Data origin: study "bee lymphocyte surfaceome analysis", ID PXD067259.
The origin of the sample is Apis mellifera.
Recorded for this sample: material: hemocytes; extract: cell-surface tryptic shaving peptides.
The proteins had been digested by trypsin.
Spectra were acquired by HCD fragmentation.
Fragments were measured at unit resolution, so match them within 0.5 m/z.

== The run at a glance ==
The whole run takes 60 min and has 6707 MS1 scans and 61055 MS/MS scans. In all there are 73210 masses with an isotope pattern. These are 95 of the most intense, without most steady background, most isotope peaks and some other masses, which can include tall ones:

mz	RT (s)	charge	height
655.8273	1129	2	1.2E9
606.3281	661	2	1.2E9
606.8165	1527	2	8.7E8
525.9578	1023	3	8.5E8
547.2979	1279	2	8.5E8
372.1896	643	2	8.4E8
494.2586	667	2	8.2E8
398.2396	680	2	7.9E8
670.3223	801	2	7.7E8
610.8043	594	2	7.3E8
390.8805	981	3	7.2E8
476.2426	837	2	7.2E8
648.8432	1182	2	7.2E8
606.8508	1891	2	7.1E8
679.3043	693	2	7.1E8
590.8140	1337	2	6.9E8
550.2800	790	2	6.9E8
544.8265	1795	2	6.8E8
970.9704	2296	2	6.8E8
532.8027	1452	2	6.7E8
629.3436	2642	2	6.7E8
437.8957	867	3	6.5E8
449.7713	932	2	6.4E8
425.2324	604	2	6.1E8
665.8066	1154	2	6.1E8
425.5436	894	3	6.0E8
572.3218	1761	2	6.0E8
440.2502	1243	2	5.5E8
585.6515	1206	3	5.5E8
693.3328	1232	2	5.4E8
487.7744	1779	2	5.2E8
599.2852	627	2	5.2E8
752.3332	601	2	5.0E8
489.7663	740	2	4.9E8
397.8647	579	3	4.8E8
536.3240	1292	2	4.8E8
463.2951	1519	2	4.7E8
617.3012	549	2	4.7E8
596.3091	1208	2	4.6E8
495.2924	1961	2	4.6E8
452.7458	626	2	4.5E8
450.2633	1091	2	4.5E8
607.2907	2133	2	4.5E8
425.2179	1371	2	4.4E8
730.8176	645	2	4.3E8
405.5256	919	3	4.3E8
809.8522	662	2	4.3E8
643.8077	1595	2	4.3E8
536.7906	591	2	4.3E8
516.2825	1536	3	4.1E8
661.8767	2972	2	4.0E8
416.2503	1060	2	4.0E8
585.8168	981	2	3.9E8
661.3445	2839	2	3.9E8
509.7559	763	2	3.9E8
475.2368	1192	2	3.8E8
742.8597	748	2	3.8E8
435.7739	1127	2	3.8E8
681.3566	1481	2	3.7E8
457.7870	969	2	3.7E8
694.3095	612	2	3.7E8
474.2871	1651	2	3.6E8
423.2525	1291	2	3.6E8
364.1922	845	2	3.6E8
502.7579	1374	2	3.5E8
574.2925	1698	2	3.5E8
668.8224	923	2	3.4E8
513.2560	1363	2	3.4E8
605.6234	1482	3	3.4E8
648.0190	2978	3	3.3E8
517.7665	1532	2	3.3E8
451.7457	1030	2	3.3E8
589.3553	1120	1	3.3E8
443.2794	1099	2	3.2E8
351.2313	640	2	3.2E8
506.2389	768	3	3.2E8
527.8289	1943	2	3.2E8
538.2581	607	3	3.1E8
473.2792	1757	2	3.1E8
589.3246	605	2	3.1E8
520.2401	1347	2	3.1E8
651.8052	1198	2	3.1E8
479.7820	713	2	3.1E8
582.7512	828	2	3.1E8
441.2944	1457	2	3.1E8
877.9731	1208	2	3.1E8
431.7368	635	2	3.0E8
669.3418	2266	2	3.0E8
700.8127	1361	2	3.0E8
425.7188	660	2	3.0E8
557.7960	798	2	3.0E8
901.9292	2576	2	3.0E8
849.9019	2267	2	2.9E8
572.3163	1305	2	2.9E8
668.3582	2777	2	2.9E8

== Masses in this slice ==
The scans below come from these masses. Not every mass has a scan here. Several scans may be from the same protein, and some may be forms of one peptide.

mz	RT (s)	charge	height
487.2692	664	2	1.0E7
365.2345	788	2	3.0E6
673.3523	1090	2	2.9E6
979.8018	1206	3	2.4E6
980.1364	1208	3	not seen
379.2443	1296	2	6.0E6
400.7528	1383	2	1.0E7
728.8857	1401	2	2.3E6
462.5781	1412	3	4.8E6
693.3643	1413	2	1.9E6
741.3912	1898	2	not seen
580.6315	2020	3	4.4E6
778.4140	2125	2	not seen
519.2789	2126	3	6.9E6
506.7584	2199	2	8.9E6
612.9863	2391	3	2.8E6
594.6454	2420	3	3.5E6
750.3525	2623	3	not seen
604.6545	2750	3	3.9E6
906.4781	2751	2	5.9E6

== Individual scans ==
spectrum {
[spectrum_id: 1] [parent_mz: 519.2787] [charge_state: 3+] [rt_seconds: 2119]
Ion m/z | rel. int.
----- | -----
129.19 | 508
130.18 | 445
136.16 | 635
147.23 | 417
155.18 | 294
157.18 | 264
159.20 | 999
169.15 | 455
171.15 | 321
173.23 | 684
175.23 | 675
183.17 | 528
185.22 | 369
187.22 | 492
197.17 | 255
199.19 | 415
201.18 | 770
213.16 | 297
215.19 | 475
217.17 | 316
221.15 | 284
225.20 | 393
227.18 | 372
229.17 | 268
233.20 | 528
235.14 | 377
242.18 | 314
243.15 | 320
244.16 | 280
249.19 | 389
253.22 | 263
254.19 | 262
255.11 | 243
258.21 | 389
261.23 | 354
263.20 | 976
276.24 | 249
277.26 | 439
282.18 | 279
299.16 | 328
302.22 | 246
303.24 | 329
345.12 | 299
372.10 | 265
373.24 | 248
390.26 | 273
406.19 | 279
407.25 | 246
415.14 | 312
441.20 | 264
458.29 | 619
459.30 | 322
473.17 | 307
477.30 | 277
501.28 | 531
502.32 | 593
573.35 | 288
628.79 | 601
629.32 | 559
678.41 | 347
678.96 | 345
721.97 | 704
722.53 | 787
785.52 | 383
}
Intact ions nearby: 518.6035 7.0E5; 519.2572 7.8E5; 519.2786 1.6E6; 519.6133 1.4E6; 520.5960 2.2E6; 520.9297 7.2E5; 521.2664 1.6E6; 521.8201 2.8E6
Identified fragments: 175.23 (y1 +R) | 458.29 (y4 +LIG) | 573.35 (y5 +D) | 785.52 (y7 +PD) | 628.79 (y10^2 +WER) | 678.41 (y11^2 +V) | 721.97 (y12^2 +S) | 201.18 (b2 +IS) | 157.18 (y1-18) | 282.18 (b3-18) | 173.23 (a2 or y3^2) | 345.12 (y3 or y6^2) | 159.20 (W immonium)
Call: ISVWERPDDLIGR
Conf.: 0.99

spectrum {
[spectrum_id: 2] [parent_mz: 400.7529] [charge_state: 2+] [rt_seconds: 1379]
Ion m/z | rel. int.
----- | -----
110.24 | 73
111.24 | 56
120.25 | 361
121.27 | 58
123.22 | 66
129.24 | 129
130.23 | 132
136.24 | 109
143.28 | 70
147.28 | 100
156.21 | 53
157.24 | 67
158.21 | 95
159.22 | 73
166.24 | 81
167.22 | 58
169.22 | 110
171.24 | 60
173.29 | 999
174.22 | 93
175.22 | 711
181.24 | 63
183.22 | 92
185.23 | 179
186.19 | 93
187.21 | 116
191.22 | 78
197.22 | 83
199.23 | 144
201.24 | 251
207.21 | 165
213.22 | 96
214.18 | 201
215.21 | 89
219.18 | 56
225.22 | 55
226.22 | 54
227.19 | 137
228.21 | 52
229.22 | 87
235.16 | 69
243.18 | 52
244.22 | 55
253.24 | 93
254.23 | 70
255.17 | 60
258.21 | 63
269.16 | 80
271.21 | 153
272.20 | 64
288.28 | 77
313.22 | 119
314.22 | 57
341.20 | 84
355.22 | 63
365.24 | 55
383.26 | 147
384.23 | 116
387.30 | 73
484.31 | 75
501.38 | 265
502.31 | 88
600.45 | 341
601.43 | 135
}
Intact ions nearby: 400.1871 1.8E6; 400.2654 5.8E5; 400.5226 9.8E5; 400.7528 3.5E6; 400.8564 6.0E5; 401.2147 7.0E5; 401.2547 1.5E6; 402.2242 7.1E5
Identified fragments: 175.22 (y1 +R) | 288.28 (y2 +L) | 387.30 (y3 +V) | 501.38 (y4 +N) | 600.45 (y5 +V) | 201.24 (b2 +SL) | 157.24 (y1-18) | 158.21 (y1-17) | 271.21 (y2-17) | 484.31 (y4-17) | 183.22 (b2-18) | 173.29 (a2) | 502.31 (y4 M+1) | 601.43 (y5 M+1)
Call: SLVNVLR
Conf.: 0.80

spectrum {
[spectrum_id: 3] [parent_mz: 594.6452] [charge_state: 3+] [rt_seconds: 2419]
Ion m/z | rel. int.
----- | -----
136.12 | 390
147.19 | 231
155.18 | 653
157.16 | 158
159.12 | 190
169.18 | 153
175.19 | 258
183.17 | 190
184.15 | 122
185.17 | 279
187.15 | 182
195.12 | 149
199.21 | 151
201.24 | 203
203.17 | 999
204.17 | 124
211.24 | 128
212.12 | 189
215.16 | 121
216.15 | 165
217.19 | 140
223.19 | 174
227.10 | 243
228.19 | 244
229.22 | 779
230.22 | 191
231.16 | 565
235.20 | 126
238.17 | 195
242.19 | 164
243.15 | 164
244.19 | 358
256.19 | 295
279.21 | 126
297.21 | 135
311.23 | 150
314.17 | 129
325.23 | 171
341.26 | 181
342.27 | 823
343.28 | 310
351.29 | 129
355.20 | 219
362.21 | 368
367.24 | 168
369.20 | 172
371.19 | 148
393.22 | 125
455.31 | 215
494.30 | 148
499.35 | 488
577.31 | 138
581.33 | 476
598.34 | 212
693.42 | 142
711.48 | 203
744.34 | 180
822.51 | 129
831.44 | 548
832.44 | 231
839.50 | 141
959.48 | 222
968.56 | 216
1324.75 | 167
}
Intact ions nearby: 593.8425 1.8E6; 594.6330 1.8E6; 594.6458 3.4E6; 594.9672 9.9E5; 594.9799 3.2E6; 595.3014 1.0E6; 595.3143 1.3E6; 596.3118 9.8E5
Identified fragments: 147.19 (y1 +K) | 362.21 (y4 +GAS) | 499.35 (y5 +H) | 598.34 (y6 +V) | 711.48 (y7 +L) | 839.50 (y8 +Q) | 968.56 (y9 +E) | 1324.75 (y12 +DQL) | 231.16 (b2 +VM) | 216.15 (y2-18) | 581.33 (y6-17) | 693.42 (y7-18) | 822.51 (y8-17) | 203.17 (a2)
Call: VMVQDQLEQLVHGASK
Conf.: 0.99

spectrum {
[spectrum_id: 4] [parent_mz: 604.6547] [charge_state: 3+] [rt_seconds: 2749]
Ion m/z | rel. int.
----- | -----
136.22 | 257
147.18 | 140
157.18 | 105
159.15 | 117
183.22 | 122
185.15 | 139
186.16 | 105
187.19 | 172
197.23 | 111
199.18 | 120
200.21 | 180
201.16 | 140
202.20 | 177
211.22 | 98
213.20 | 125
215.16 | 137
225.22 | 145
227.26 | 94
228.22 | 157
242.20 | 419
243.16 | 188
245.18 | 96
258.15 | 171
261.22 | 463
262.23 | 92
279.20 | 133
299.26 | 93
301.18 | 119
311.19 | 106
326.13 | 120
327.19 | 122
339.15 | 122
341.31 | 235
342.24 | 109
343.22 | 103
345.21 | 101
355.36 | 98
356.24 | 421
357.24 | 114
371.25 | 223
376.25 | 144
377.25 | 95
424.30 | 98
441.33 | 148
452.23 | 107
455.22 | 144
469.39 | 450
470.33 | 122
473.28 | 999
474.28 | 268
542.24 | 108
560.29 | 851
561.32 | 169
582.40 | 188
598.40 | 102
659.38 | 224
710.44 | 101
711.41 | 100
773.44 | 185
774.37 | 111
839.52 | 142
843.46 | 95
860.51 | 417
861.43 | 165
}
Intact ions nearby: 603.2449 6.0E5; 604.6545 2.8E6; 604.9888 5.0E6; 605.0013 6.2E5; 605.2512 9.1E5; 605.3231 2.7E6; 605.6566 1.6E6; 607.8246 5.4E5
Identified fragments: 147.18 (y1 +K) | 261.22 (y3 +GG) | 376.25 (y4 +D) | 473.28 (y5 +P) | 560.29 (y6 +S) | 659.38 (y7 +V) | 773.44 (y8 +N) | 860.51 (y9 +S) | 242.20 (b2 +LQ) | 356.24 (b3 +N) | 469.39 (b4 +L) | 582.40 (b5 +L) | 710.44 (b6 +Q) | 839.52 (b7 +E) | 187.19 (y2-17) | 225.22 (b2-17) | 441.33 (a4) | 357.24 (b3 M+1) | 470.33 (b4 M+1) | 474.28 (y5 M+1) | 561.32 (y6 M+1) | 774.37 (y8 M+1) | 861.43 (y9 M+1)
Call: LQNLLQEISNVSPDGGK
Conf.: 0.99

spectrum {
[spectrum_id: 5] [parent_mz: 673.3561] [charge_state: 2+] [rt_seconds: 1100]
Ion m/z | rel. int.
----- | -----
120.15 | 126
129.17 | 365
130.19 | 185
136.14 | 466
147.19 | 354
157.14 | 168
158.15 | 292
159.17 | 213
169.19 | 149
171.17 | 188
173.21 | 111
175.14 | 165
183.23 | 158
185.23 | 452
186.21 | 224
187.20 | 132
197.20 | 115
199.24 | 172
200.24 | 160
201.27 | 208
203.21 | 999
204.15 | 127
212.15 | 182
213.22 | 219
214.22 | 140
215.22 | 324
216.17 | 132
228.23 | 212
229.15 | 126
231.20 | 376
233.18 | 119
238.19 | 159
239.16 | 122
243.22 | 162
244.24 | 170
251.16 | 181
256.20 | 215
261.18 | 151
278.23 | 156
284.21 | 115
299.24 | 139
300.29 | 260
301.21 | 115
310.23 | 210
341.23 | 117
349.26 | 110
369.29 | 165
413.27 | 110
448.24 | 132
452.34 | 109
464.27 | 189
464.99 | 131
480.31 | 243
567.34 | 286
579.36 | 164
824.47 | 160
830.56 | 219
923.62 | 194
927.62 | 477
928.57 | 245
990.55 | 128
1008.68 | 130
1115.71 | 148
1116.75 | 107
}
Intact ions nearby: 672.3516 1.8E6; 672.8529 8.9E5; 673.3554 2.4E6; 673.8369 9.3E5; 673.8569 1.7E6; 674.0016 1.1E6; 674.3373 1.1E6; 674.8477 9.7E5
Identified fragments: 147.19 (y1 +K) | 349.26 (y3 +TT) | 448.24 (y4 +V) | 830.56 (y8) | 927.62 (y9 +P) | 1115.71 (y11 +ST) | 231.20 (b2 +MV) | 129.17 (y1-18) | 213.22 (b2-18) | 300.29 (b3-18) | 203.21 (a2) | 928.57 (y9 M+1) | 1116.75 (y11 M+1)
Call: MVSTPPDAVVTTK
Conf.: 0.99

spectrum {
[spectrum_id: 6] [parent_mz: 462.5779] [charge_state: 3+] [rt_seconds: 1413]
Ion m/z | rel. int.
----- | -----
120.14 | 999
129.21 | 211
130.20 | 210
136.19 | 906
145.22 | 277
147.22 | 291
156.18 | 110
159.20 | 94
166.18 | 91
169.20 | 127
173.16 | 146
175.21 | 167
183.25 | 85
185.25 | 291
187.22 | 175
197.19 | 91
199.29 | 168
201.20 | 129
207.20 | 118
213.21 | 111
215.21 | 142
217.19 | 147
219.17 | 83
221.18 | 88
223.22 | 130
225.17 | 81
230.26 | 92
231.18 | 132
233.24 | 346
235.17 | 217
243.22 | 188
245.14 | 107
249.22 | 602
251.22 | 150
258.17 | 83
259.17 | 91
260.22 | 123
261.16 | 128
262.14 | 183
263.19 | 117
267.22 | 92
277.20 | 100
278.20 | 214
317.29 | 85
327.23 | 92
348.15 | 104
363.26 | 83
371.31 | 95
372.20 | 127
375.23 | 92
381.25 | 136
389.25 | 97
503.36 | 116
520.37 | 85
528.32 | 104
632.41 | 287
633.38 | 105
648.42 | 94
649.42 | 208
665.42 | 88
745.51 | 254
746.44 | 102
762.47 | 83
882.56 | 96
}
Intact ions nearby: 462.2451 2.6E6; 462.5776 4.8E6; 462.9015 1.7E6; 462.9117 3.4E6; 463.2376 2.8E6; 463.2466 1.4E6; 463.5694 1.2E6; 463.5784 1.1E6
Identified fragments: 175.21 (y1 +R) | 262.14 (y2 +S) | 503.36 (y4 +QL) | 632.41 (y5 +E) | 745.51 (y6 +I) | 882.56 (y7 +H) | 261.16 (b2 +LF) | 233.24 (a2) | 375.23 (y3 or b3) | 120.14 (F immonium) | 633.38 (y5 M+1) | 746.44 (y6 M+1)
Call: LFNEHIEQLSR
Conf.: 0.98

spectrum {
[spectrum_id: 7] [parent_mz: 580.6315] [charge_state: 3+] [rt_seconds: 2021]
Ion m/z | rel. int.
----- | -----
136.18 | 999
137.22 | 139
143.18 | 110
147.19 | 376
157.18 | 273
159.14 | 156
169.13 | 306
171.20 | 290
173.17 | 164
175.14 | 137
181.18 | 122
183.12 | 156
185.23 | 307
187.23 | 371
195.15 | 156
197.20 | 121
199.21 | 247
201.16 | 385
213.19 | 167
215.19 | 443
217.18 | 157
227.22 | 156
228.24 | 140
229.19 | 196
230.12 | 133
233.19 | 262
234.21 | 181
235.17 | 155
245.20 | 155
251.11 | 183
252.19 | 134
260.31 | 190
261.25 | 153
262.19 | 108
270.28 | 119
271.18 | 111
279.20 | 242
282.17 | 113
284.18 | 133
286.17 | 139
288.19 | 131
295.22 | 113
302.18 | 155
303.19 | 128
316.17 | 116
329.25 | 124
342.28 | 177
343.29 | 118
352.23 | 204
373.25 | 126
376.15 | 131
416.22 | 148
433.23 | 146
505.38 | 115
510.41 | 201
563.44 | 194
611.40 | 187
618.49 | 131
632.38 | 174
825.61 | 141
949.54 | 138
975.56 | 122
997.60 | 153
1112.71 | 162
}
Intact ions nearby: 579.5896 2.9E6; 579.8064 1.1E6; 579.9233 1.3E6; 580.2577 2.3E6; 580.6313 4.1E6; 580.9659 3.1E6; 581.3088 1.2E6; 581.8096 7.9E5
Identified fragments: 147.19 (y1 +K) | 260.31 (y2 +L) | 373.25 (y3 +L) | 510.41 (y4 +H) | 611.40 (y5 +T) | 825.61 (y7 +TL) | 997.60 (y9 +GD) | 1112.71 (y10 +D) | 215.19 (b2 +VD) | 329.25 (b3 +N) | 197.20 (b2-18) | 187.23 (a2 or y3^2)
Call: VDNPTTDGDTLTHLLK
Conf.: 0.99

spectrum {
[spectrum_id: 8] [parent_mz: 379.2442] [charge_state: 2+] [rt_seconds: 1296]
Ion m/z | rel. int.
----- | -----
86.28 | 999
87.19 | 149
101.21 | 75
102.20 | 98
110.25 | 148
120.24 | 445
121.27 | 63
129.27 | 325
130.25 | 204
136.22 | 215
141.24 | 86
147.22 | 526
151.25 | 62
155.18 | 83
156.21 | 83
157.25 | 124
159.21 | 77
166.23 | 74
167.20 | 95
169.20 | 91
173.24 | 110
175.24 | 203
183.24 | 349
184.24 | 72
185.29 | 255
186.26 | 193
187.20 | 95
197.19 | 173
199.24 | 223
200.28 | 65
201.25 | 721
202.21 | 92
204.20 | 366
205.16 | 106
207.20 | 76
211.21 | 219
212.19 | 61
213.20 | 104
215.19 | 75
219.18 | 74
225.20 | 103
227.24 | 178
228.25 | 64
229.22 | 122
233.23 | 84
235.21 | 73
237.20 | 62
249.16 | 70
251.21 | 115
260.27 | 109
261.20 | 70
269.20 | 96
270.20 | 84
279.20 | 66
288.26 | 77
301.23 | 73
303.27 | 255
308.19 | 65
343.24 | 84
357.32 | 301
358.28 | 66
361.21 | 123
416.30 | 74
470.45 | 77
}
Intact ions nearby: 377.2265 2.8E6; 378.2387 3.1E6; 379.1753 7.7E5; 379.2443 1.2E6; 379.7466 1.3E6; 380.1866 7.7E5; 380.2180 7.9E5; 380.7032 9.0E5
Identified fragments: 357.32 (y3 +PIK) | 175.24 (b2 +SS) | 288.26 (b3 +I) | 129.27 (y1-18) | 157.25 (b2-18) | 147.22 (y1 or a2) | 260.27 (y2 or a3) | 86.28 (L/I immonium) | 358.28 (y3 M+1)
Call: SSILPIK
Conf.: 0.55

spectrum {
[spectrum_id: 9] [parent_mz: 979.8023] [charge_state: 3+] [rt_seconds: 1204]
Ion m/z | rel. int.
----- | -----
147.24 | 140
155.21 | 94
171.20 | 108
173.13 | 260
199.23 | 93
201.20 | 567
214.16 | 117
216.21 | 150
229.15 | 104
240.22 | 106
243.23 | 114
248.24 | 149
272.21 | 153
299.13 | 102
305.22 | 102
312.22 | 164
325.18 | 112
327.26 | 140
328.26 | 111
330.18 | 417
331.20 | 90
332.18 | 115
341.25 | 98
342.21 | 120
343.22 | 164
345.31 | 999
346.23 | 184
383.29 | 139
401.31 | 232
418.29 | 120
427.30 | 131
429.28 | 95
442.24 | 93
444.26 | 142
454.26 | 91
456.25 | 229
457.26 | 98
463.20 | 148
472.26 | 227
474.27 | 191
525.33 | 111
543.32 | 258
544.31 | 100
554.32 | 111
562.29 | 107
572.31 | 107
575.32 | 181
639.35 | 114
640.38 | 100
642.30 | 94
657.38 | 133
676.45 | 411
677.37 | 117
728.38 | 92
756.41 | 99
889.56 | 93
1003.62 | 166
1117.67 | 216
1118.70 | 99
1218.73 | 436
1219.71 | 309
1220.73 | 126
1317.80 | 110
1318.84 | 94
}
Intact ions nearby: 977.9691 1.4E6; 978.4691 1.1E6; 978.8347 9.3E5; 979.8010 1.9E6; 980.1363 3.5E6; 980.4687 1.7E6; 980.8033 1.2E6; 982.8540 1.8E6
Identified fragments: 147.24 (y1 +K) | 248.24 (y2 +T) | 345.31 (y3 +P) | 474.27 (y4 +E) | 575.32 (y5 +T) | 676.45 (y6 +T) | 889.56 (y8 +NV) | 1003.62 (y9 +N) | 1117.67 (y10 +N) | 1218.73 (y11 +T) | 1317.80 (y12 +V) | 201.20 (b2 +AE) | 330.18 (b3 +E) | 401.31 (b4 +A) | 472.26 (b5 +A) | 543.32 (b6 +A) | 657.38 (b7 +N) | 327.26 (y3-18) | 312.22 (b3-18) | 383.29 (b4-18) | 454.26 (b5-18) | 525.33 (b6-18) | 639.35 (b7-18) | 444.26 (a5) | 173.13 (a2 or y3^2) | 544.31 (b6 M+1) | 677.37 (y6 M+1) | 1118.70 (y10 M+1) | 1219.71 (y11 M+1) | 1318.84 (y12 M+1)
Call: AEEAAANTTNTAVSTSTVTNNNVTTEPTK
Conf.: 0.99

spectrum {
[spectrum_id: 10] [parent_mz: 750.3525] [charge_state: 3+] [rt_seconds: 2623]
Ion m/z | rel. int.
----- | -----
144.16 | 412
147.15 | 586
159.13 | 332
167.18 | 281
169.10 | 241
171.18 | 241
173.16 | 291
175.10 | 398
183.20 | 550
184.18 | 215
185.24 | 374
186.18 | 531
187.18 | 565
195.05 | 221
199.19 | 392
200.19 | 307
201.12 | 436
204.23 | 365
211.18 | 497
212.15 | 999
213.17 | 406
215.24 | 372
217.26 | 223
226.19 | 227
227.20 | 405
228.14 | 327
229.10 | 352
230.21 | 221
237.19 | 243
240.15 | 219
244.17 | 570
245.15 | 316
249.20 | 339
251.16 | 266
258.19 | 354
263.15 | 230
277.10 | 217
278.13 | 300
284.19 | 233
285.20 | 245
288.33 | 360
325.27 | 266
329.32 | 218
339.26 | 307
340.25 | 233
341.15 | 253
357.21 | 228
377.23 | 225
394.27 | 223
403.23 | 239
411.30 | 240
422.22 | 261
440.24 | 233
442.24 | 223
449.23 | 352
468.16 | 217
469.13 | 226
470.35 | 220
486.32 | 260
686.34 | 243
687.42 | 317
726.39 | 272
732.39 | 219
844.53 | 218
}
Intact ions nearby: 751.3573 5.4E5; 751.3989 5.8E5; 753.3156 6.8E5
Identified fragments: 147.15 (y1 +Q) | 278.13 (y2 +M) | 377.23 (y3 +V) | 726.39 (y6 +PDH) | 211.18 (b2 +IP) | 325.27 (b3 +N) | 422.22 (b4 +P) | 183.20 (a2) | 394.27 (a4)
Call: IPNPIQHFEEGNFPDHVMQ
Conf.: 0.60

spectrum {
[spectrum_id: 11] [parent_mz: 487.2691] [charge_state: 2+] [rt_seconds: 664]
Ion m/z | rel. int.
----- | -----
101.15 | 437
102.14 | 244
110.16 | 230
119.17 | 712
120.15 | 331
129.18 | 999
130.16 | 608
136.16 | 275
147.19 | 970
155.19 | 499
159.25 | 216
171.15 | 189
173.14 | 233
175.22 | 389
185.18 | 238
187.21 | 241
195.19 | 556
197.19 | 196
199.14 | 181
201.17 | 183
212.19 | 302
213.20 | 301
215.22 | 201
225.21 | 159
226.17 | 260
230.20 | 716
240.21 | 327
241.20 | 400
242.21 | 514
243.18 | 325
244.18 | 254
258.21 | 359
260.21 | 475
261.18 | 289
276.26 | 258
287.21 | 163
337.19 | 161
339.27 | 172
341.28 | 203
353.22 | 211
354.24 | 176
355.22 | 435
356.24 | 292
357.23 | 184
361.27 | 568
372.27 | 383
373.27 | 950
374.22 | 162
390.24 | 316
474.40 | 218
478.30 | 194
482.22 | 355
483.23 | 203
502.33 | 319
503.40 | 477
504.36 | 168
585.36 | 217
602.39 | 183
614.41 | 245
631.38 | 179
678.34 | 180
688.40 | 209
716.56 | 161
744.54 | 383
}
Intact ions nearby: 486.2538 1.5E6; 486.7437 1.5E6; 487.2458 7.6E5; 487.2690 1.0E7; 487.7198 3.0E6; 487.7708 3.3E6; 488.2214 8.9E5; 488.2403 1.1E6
Identified fragments: 147.19 (y1 +K) | 260.21 (y2 +L) | 361.27 (y3 +T) | 474.40 (y4 +I) | 602.39 (y5 +Q) | 716.56 (y6 +N) | 258.21 (b2 +QE) | 372.27 (b3 +N) | 129.18 (y1-18) | 242.21 (y2-18) | 240.21 (b2-18) | 241.20 (b2-17) | 355.22 (b3-17) | 482.22 (b4-18) | 101.15 (a1) | 230.20 (a2) | 585.36 (a5 or y5-17) | 478.30 (precursor-18^2)
Call: QENQITLK
Conf.: 0.98

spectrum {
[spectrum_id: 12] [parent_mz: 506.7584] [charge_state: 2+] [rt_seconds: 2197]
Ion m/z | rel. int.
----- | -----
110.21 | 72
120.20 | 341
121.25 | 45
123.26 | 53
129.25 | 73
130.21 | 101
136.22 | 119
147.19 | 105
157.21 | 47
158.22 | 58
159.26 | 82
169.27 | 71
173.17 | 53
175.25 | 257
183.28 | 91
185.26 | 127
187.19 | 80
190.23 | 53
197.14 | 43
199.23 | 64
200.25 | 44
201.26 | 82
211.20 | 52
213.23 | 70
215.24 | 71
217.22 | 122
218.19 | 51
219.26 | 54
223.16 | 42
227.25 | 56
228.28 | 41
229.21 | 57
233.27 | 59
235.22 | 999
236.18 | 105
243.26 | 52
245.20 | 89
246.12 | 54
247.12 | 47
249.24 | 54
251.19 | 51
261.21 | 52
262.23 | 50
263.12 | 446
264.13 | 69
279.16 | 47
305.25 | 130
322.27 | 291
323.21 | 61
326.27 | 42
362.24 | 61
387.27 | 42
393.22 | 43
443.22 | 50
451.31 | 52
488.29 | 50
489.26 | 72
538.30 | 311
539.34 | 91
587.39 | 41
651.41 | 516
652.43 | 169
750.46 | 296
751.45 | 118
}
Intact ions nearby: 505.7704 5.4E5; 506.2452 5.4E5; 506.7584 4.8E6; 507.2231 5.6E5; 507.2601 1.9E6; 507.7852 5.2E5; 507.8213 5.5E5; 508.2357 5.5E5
Identified fragments: 175.25 (y1 +R) | 322.27 (y2 +F) | 451.31 (y3 +E) | 538.30 (y4 +S) | 651.41 (y5 +L) | 326.27 (y5^2) | 750.46 (y6 +V) | 263.12 (b2 +DF) | 362.24 (b3 +V) | 157.21 (y1-18) | 158.22 (y1-17) | 305.25 (y2-17) | 245.20 (b2-18) | 235.22 (a2) | 120.20 (F immonium) | 539.34 (y4 M+1) | 652.43 (y5 M+1) | 751.45 (y6 M+1)
Call: DFVLSEFR
Conf.: 0.99

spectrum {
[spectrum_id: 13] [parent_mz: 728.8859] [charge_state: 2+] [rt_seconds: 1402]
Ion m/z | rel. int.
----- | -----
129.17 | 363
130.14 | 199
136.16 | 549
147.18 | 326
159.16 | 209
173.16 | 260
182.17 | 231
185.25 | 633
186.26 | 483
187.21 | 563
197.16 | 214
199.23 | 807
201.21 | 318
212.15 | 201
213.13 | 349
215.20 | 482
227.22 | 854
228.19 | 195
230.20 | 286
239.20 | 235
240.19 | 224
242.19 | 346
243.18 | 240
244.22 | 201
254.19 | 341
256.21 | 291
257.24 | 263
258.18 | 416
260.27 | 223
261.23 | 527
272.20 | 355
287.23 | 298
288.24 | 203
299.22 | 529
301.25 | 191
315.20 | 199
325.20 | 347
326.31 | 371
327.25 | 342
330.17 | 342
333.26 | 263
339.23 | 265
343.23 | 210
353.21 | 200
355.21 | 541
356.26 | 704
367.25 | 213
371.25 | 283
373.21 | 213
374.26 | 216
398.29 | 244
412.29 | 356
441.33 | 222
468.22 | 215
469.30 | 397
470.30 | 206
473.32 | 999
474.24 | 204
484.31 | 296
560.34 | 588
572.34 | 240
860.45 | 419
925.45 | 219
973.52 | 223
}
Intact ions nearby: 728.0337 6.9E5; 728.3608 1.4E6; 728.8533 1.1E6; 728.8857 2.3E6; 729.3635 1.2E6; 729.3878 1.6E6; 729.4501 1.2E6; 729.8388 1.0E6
Relative to scan 4, this peptide measures about 355.19 Da lighter. Shared peaks include scan 4's y1, y3, y5, y6 and y9. Shifted by that mass: that scan's b5 to 227.22 (b2 here), b6 to 355.21 (b3 here), b7 to 484.31 (b4 here).
Identified fragments: 147.18 (y1 +K) | 261.23 (y3 +GG) | 473.32 (y5 +PD) | 560.34 (y6 +S) | 330.17 (y7^2 +V) | 860.45 (y9 +SN) | 973.52 (y10 +I) | 227.22 (b2 +LL) | 355.21 (b3 +Q) | 484.31 (b4 +E) | 129.17 (y1-18) | 199.23 (a2) | 474.24 (y5 M+1)
Call: LLQEISNVSPDGGK
Conf.: 0.99

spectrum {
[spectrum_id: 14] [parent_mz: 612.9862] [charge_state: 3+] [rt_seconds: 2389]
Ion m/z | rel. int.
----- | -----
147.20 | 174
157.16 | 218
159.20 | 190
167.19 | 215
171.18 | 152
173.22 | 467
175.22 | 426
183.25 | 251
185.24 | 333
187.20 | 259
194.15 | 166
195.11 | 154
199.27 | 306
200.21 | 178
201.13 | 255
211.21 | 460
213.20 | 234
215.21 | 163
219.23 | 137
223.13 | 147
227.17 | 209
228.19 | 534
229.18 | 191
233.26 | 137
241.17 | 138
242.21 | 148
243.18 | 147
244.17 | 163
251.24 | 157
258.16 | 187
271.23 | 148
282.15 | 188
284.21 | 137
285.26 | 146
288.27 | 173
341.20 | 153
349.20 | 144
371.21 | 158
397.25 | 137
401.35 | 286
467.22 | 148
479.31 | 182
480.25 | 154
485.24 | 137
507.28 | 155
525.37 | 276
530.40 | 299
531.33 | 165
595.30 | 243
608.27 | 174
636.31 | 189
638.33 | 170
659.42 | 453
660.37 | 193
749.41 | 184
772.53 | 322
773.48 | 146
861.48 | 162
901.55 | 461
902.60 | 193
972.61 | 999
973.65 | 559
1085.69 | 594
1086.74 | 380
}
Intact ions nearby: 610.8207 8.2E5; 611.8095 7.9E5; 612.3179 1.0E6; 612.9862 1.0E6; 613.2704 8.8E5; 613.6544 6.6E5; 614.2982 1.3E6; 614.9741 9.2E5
Identified fragments: 175.22 (y1 +R) | 288.27 (y2 +L) | 401.35 (y3 +I) | 530.40 (y4 +E) | 659.42 (y5 +E) | 772.53 (y6 +I) | 901.55 (y7 +E) | 972.61 (y8 +A) | 1085.69 (y9 +L) | 228.19 (b2 +VQ) | 157.16 (y1-18) | 271.23 (y2-17) | 211.21 (b2-17) | 660.37 (y5 M+1) | 773.48 (y6 M+1) | 902.60 (y7 M+1) | 973.65 (y8 M+1) | 1086.74 (y9 M+1)
Call: VQENSGHLAEIEEILR
Conf.: 0.99

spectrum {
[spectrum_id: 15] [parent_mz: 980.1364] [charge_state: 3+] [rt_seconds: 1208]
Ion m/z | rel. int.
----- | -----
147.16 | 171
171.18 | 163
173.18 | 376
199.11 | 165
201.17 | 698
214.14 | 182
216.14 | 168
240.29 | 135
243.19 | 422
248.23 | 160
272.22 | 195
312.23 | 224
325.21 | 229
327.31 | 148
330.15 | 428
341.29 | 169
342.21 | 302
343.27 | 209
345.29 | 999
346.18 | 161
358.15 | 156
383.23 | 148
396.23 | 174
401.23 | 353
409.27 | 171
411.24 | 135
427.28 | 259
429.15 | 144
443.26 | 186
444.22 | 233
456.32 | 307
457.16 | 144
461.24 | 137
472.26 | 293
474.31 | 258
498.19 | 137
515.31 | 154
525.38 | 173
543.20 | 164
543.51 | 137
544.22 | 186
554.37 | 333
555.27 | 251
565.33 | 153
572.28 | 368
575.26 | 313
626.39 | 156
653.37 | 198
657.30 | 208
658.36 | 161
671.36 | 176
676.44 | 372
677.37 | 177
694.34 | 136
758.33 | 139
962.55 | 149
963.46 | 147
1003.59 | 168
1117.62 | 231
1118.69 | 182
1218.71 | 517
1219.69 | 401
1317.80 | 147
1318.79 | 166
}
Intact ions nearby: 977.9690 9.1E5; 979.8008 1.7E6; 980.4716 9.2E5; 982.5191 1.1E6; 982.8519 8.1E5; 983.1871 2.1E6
Identified fragments: 147.16 (y1 +K) | 248.23 (y2 +T) | 345.29 (y3 +P) | 474.31 (y4 +E) | 575.26 (y5 +T) | 676.44 (y6 +T) | 1003.59 (y9 +NNV) | 1117.62 (y10 +N) | 1218.71 (y11 +T) | 1317.80 (y12 +V) | 201.17 (b2 +AE) | 330.15 (b3 +E) | 401.23 (b4 +A) | 472.26 (b5 +A) | 543.20 (b6 +A) | 657.30 (b7 +N) | 758.33 (b8 +T) | 327.31 (y3-18) | 456.32 (y4-18) | 312.23 (b3-18) | 383.23 (b4-18) | 525.38 (b6-18) | 173.18 (a2) | 515.31 (a6) | 677.37 (y6 M+1) | 1118.69 (y10 M+1) | 1219.69 (y11 M+1)
Call: AEEAAANTTNTAVSTSTVTNNNVTTEPTK at M+1
Conf.: 0.98

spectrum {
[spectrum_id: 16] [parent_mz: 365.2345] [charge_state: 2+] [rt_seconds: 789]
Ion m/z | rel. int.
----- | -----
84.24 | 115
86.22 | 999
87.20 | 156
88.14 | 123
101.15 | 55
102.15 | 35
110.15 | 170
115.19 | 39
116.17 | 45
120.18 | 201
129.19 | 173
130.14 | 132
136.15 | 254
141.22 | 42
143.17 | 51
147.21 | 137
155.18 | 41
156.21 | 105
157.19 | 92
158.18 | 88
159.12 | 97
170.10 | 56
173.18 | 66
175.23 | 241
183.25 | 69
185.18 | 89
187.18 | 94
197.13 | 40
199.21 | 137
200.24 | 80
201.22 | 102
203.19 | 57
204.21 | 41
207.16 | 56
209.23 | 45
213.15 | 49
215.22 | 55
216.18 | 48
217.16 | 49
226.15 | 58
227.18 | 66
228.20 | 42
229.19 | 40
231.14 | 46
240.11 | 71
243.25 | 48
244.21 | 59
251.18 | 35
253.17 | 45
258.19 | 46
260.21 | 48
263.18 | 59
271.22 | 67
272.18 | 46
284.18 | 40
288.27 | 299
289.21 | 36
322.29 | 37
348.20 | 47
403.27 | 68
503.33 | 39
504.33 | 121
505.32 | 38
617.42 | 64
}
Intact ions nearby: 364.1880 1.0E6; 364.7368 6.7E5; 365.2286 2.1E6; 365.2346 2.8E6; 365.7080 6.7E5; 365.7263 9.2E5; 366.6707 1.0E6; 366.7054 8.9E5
Identified fragments: none
Call: no confident match

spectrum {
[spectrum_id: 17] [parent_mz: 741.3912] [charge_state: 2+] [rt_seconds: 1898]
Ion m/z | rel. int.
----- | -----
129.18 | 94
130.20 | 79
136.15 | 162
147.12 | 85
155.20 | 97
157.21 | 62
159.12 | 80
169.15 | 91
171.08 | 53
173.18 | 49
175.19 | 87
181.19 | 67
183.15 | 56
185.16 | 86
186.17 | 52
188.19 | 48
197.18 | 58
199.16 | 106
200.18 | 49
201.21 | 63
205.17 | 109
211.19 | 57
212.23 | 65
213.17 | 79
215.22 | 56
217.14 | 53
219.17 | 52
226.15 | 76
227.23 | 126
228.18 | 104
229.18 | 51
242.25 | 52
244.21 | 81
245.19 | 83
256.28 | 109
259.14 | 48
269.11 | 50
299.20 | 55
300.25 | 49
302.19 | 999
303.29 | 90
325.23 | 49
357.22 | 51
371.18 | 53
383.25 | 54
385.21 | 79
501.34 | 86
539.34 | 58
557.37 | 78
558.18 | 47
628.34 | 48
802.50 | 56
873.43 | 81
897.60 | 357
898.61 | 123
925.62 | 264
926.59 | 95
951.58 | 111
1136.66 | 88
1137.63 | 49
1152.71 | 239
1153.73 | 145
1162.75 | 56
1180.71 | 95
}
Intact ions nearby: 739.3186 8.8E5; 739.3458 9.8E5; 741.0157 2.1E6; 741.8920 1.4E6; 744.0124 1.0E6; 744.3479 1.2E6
Identified fragments: 205.17 (y1 +W) | 302.19 (y2 +P) | 557.37 (y5 +PGT) | 244.21 (b2 +SR) | 628.34 (b6) | 925.62 (b9 +TPV) | 1180.71 (b12 +PGT) | 385.21 (y3-18) | 539.34 (y5-18) | 226.15 (b2-18) | 227.23 (b2-17) | 1162.75 (b12-18) | 897.60 (a9) | 1152.71 (a12) | 159.12 (W immonium) | 926.59 (b9 M+1)
Call: SRPISSTPVPGTPW
Conf.: 0.75

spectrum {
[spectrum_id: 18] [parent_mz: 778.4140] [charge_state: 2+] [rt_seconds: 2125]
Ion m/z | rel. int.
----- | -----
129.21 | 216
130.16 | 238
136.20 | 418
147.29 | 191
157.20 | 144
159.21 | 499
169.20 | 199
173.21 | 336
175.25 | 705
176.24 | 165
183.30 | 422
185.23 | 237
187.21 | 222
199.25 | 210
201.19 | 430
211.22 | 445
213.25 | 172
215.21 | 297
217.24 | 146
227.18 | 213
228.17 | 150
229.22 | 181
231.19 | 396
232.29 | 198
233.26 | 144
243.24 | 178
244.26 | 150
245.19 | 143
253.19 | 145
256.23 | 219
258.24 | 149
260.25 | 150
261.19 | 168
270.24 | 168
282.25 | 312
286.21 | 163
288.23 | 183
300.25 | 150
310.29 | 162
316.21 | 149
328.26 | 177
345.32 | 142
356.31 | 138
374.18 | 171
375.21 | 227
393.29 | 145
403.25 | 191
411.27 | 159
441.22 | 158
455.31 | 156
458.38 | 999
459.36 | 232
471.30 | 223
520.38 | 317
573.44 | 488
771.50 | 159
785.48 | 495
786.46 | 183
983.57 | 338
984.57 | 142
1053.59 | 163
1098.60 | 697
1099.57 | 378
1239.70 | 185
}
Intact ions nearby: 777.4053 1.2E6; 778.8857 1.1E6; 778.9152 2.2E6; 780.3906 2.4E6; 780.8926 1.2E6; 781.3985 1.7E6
Same neutral mass as scan 1, in a different charge state and at about the same time. Recurring here: scan 1's b2, y1, y4, y5 and y7.
Identified fragments: 175.25 (y1 +R) | 345.32 (y3 +IG) | 458.38 (y4 +L) | 573.44 (y5 +D) | 785.48 (y7 +PD) | 393.29 (y7^2) | 471.30 (y8^2 +R) | 201.19 (b2 +IS) | 300.25 (b3 +V) | 771.50 (b6 +WER) | 983.57 (b8 +PD) | 1098.60 (b9 +D) | 157.20 (y1-18) | 215.21 (y2-17) | 328.26 (y3-17) | 1053.59 (y9-17) | 1239.70 (y10-17) | 282.25 (b3-18) | 173.21 (a2) | 159.21 (W immonium) | 459.36 (y4 M+1) | 786.46 (y7 M+1) | 984.57 (b8 M+1) | 1099.57 (b9 M+1)
Call: ISVWERPDDLIGR
Conf.: 0.99

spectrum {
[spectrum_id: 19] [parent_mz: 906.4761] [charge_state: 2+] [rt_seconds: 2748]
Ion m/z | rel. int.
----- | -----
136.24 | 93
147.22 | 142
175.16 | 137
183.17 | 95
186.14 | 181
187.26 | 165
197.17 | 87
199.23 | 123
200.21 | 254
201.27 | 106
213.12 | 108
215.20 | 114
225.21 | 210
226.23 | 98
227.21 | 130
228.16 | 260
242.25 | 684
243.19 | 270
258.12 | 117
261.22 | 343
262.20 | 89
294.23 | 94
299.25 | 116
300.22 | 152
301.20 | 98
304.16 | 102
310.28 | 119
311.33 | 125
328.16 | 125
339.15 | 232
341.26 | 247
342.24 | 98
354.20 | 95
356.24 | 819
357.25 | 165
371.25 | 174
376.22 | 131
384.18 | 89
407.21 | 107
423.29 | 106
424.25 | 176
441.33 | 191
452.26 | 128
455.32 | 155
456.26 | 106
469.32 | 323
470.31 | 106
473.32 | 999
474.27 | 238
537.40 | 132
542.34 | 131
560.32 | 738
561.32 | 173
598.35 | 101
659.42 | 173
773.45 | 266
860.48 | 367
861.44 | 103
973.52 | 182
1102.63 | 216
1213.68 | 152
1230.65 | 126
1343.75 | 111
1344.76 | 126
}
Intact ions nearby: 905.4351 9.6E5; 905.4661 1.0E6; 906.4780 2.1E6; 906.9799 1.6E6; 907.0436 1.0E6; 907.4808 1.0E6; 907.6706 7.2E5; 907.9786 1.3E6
Same neutral mass as scan 4, at another charge and at about the same time. Recurring here: scan 4's y1, y3, y4, y5, y6, y7, y8 and y9.
Identified fragments: 147.22 (y1 +K) | 261.22 (y3 +GG) | 376.22 (y4 +D) | 473.32 (y5 +P) | 560.32 (y6 +S) | 659.42 (y7 +V) | 773.45 (y8 +N) | 860.48 (y9 +S) | 973.52 (y10 +I) | 1102.63 (y11 +E) | 1230.65 (y12 +Q) | 1343.75 (y13 +L) | 242.25 (b2 +LQ) | 356.24 (b3 +N) | 469.32 (b4 +L) | 186.14 (y2-18) | 455.32 (y5-18) | 542.34 (y6-18) | 225.21 (b2-17) | 339.15 (b3-17) | 452.26 (b4-17) | 441.33 (a4) | 357.25 (b3 M+1) | 470.31 (b4 M+1) | 474.27 (y5 M+1) | 561.32 (y6 M+1) | 861.44 (y9 M+1)
Call: LQNLLQEISNVSPDGGK
Conf.: 0.99

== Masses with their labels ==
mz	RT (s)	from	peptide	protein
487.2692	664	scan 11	QENQITLK	RNA helicase (A0A7M7MQH4)
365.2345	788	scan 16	unknown	-
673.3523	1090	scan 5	MVSTPPDAVVTTK	Transcription elongation regulator 1 isoform X1 (A0A7M7GW93)
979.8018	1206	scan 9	AEEAAANTTNTAVSTSTVTNNNVTTEPTK	Transcription elongation regulator 1 isoform X1 (A0A7M7GW93)
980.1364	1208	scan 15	AEEAAANTTNTAVSTSTVTNNNVTTEPTK at M+1	Transcription elongation regulator 1 isoform X1 (A0A7M7GW93)
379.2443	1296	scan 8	SSILPIK (uncertain)	Kynurenine/alpha-aminoadipate aminotransferase, mitochondrial isoform X2 (A0A7M7L2Q4), if the peptide is right
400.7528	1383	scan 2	SLVNVLR (uncertain)	RNA helicase (A0A7M7MQH4), if the peptide is right
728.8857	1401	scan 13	LLQEISNVSPDGGK	RNA helicase (A0A7M7MQH4)
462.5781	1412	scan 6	LFNEHIEQLSR	Transcription elongation regulator 1 isoform X1 (A0A7M7GW93)
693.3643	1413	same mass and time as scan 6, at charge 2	LFNEHIEQLSR	Transcription elongation regulator 1 isoform X1 (A0A7M7GW93)
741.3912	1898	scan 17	SRPISSTPVPGTPW (uncertain)	Transcription elongation regulator 1 isoform X1 (A0A7M7GW93), if the peptide is right
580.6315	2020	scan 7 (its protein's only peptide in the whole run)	VDNPTTDGDTLTHLLK	Proton-coupled amino acid transporter-like protein pathetic (A0A7M7TFK1) (rests on one peptide)
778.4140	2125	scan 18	ISVWERPDDLIGR	Transcription elongation regulator 1 isoform X1 (A0A7M7GW93)
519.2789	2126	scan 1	ISVWERPDDLIGR	Transcription elongation regulator 1 isoform X1 (A0A7M7GW93)
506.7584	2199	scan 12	DFVLSEFR	RNA helicase (A0A7M7MQH4)
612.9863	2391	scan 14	VQENSGHLAEIEEILR	Transcription elongation regulator 1 isoform X1 (A0A7M7GW93)
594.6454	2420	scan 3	VMVQDQLEQLVHGASK	Transcription elongation regulator 1 isoform X1 (A0A7M7GW93)
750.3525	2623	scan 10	IPNPIQHFEEGNFPDHVMQ (uncertain)	RNA helicase (A0A7M7MQH4), if the peptide is right
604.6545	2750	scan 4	LQNLLQEISNVSPDGGK	RNA helicase (A0A7M7MQH4)
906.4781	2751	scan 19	LQNLLQEISNVSPDGGK	RNA helicase (A0A7M7MQH4)

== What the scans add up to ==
- Scans 1, 3, 5, 6, 9, 14, 15 and 18: 6 peptides of Transcription elongation regulator 1 isoform X1 (409045, A0A7M7GW93). These scans cover residues 228-243, 465-493, 565-577, 583-595, 1050-1060 and 1143-1158 of its 1205 residues. Scan 17 may belong here too.
- Scans 4, 11, 12, 13 and 19: 4 peptides of RNA helicase (LOC102655407, A0A7M7MQH4). These scans cover residues 99-106, 347-363 and 401-408 of its 529 residues. Scans 2 and 10 may belong here too.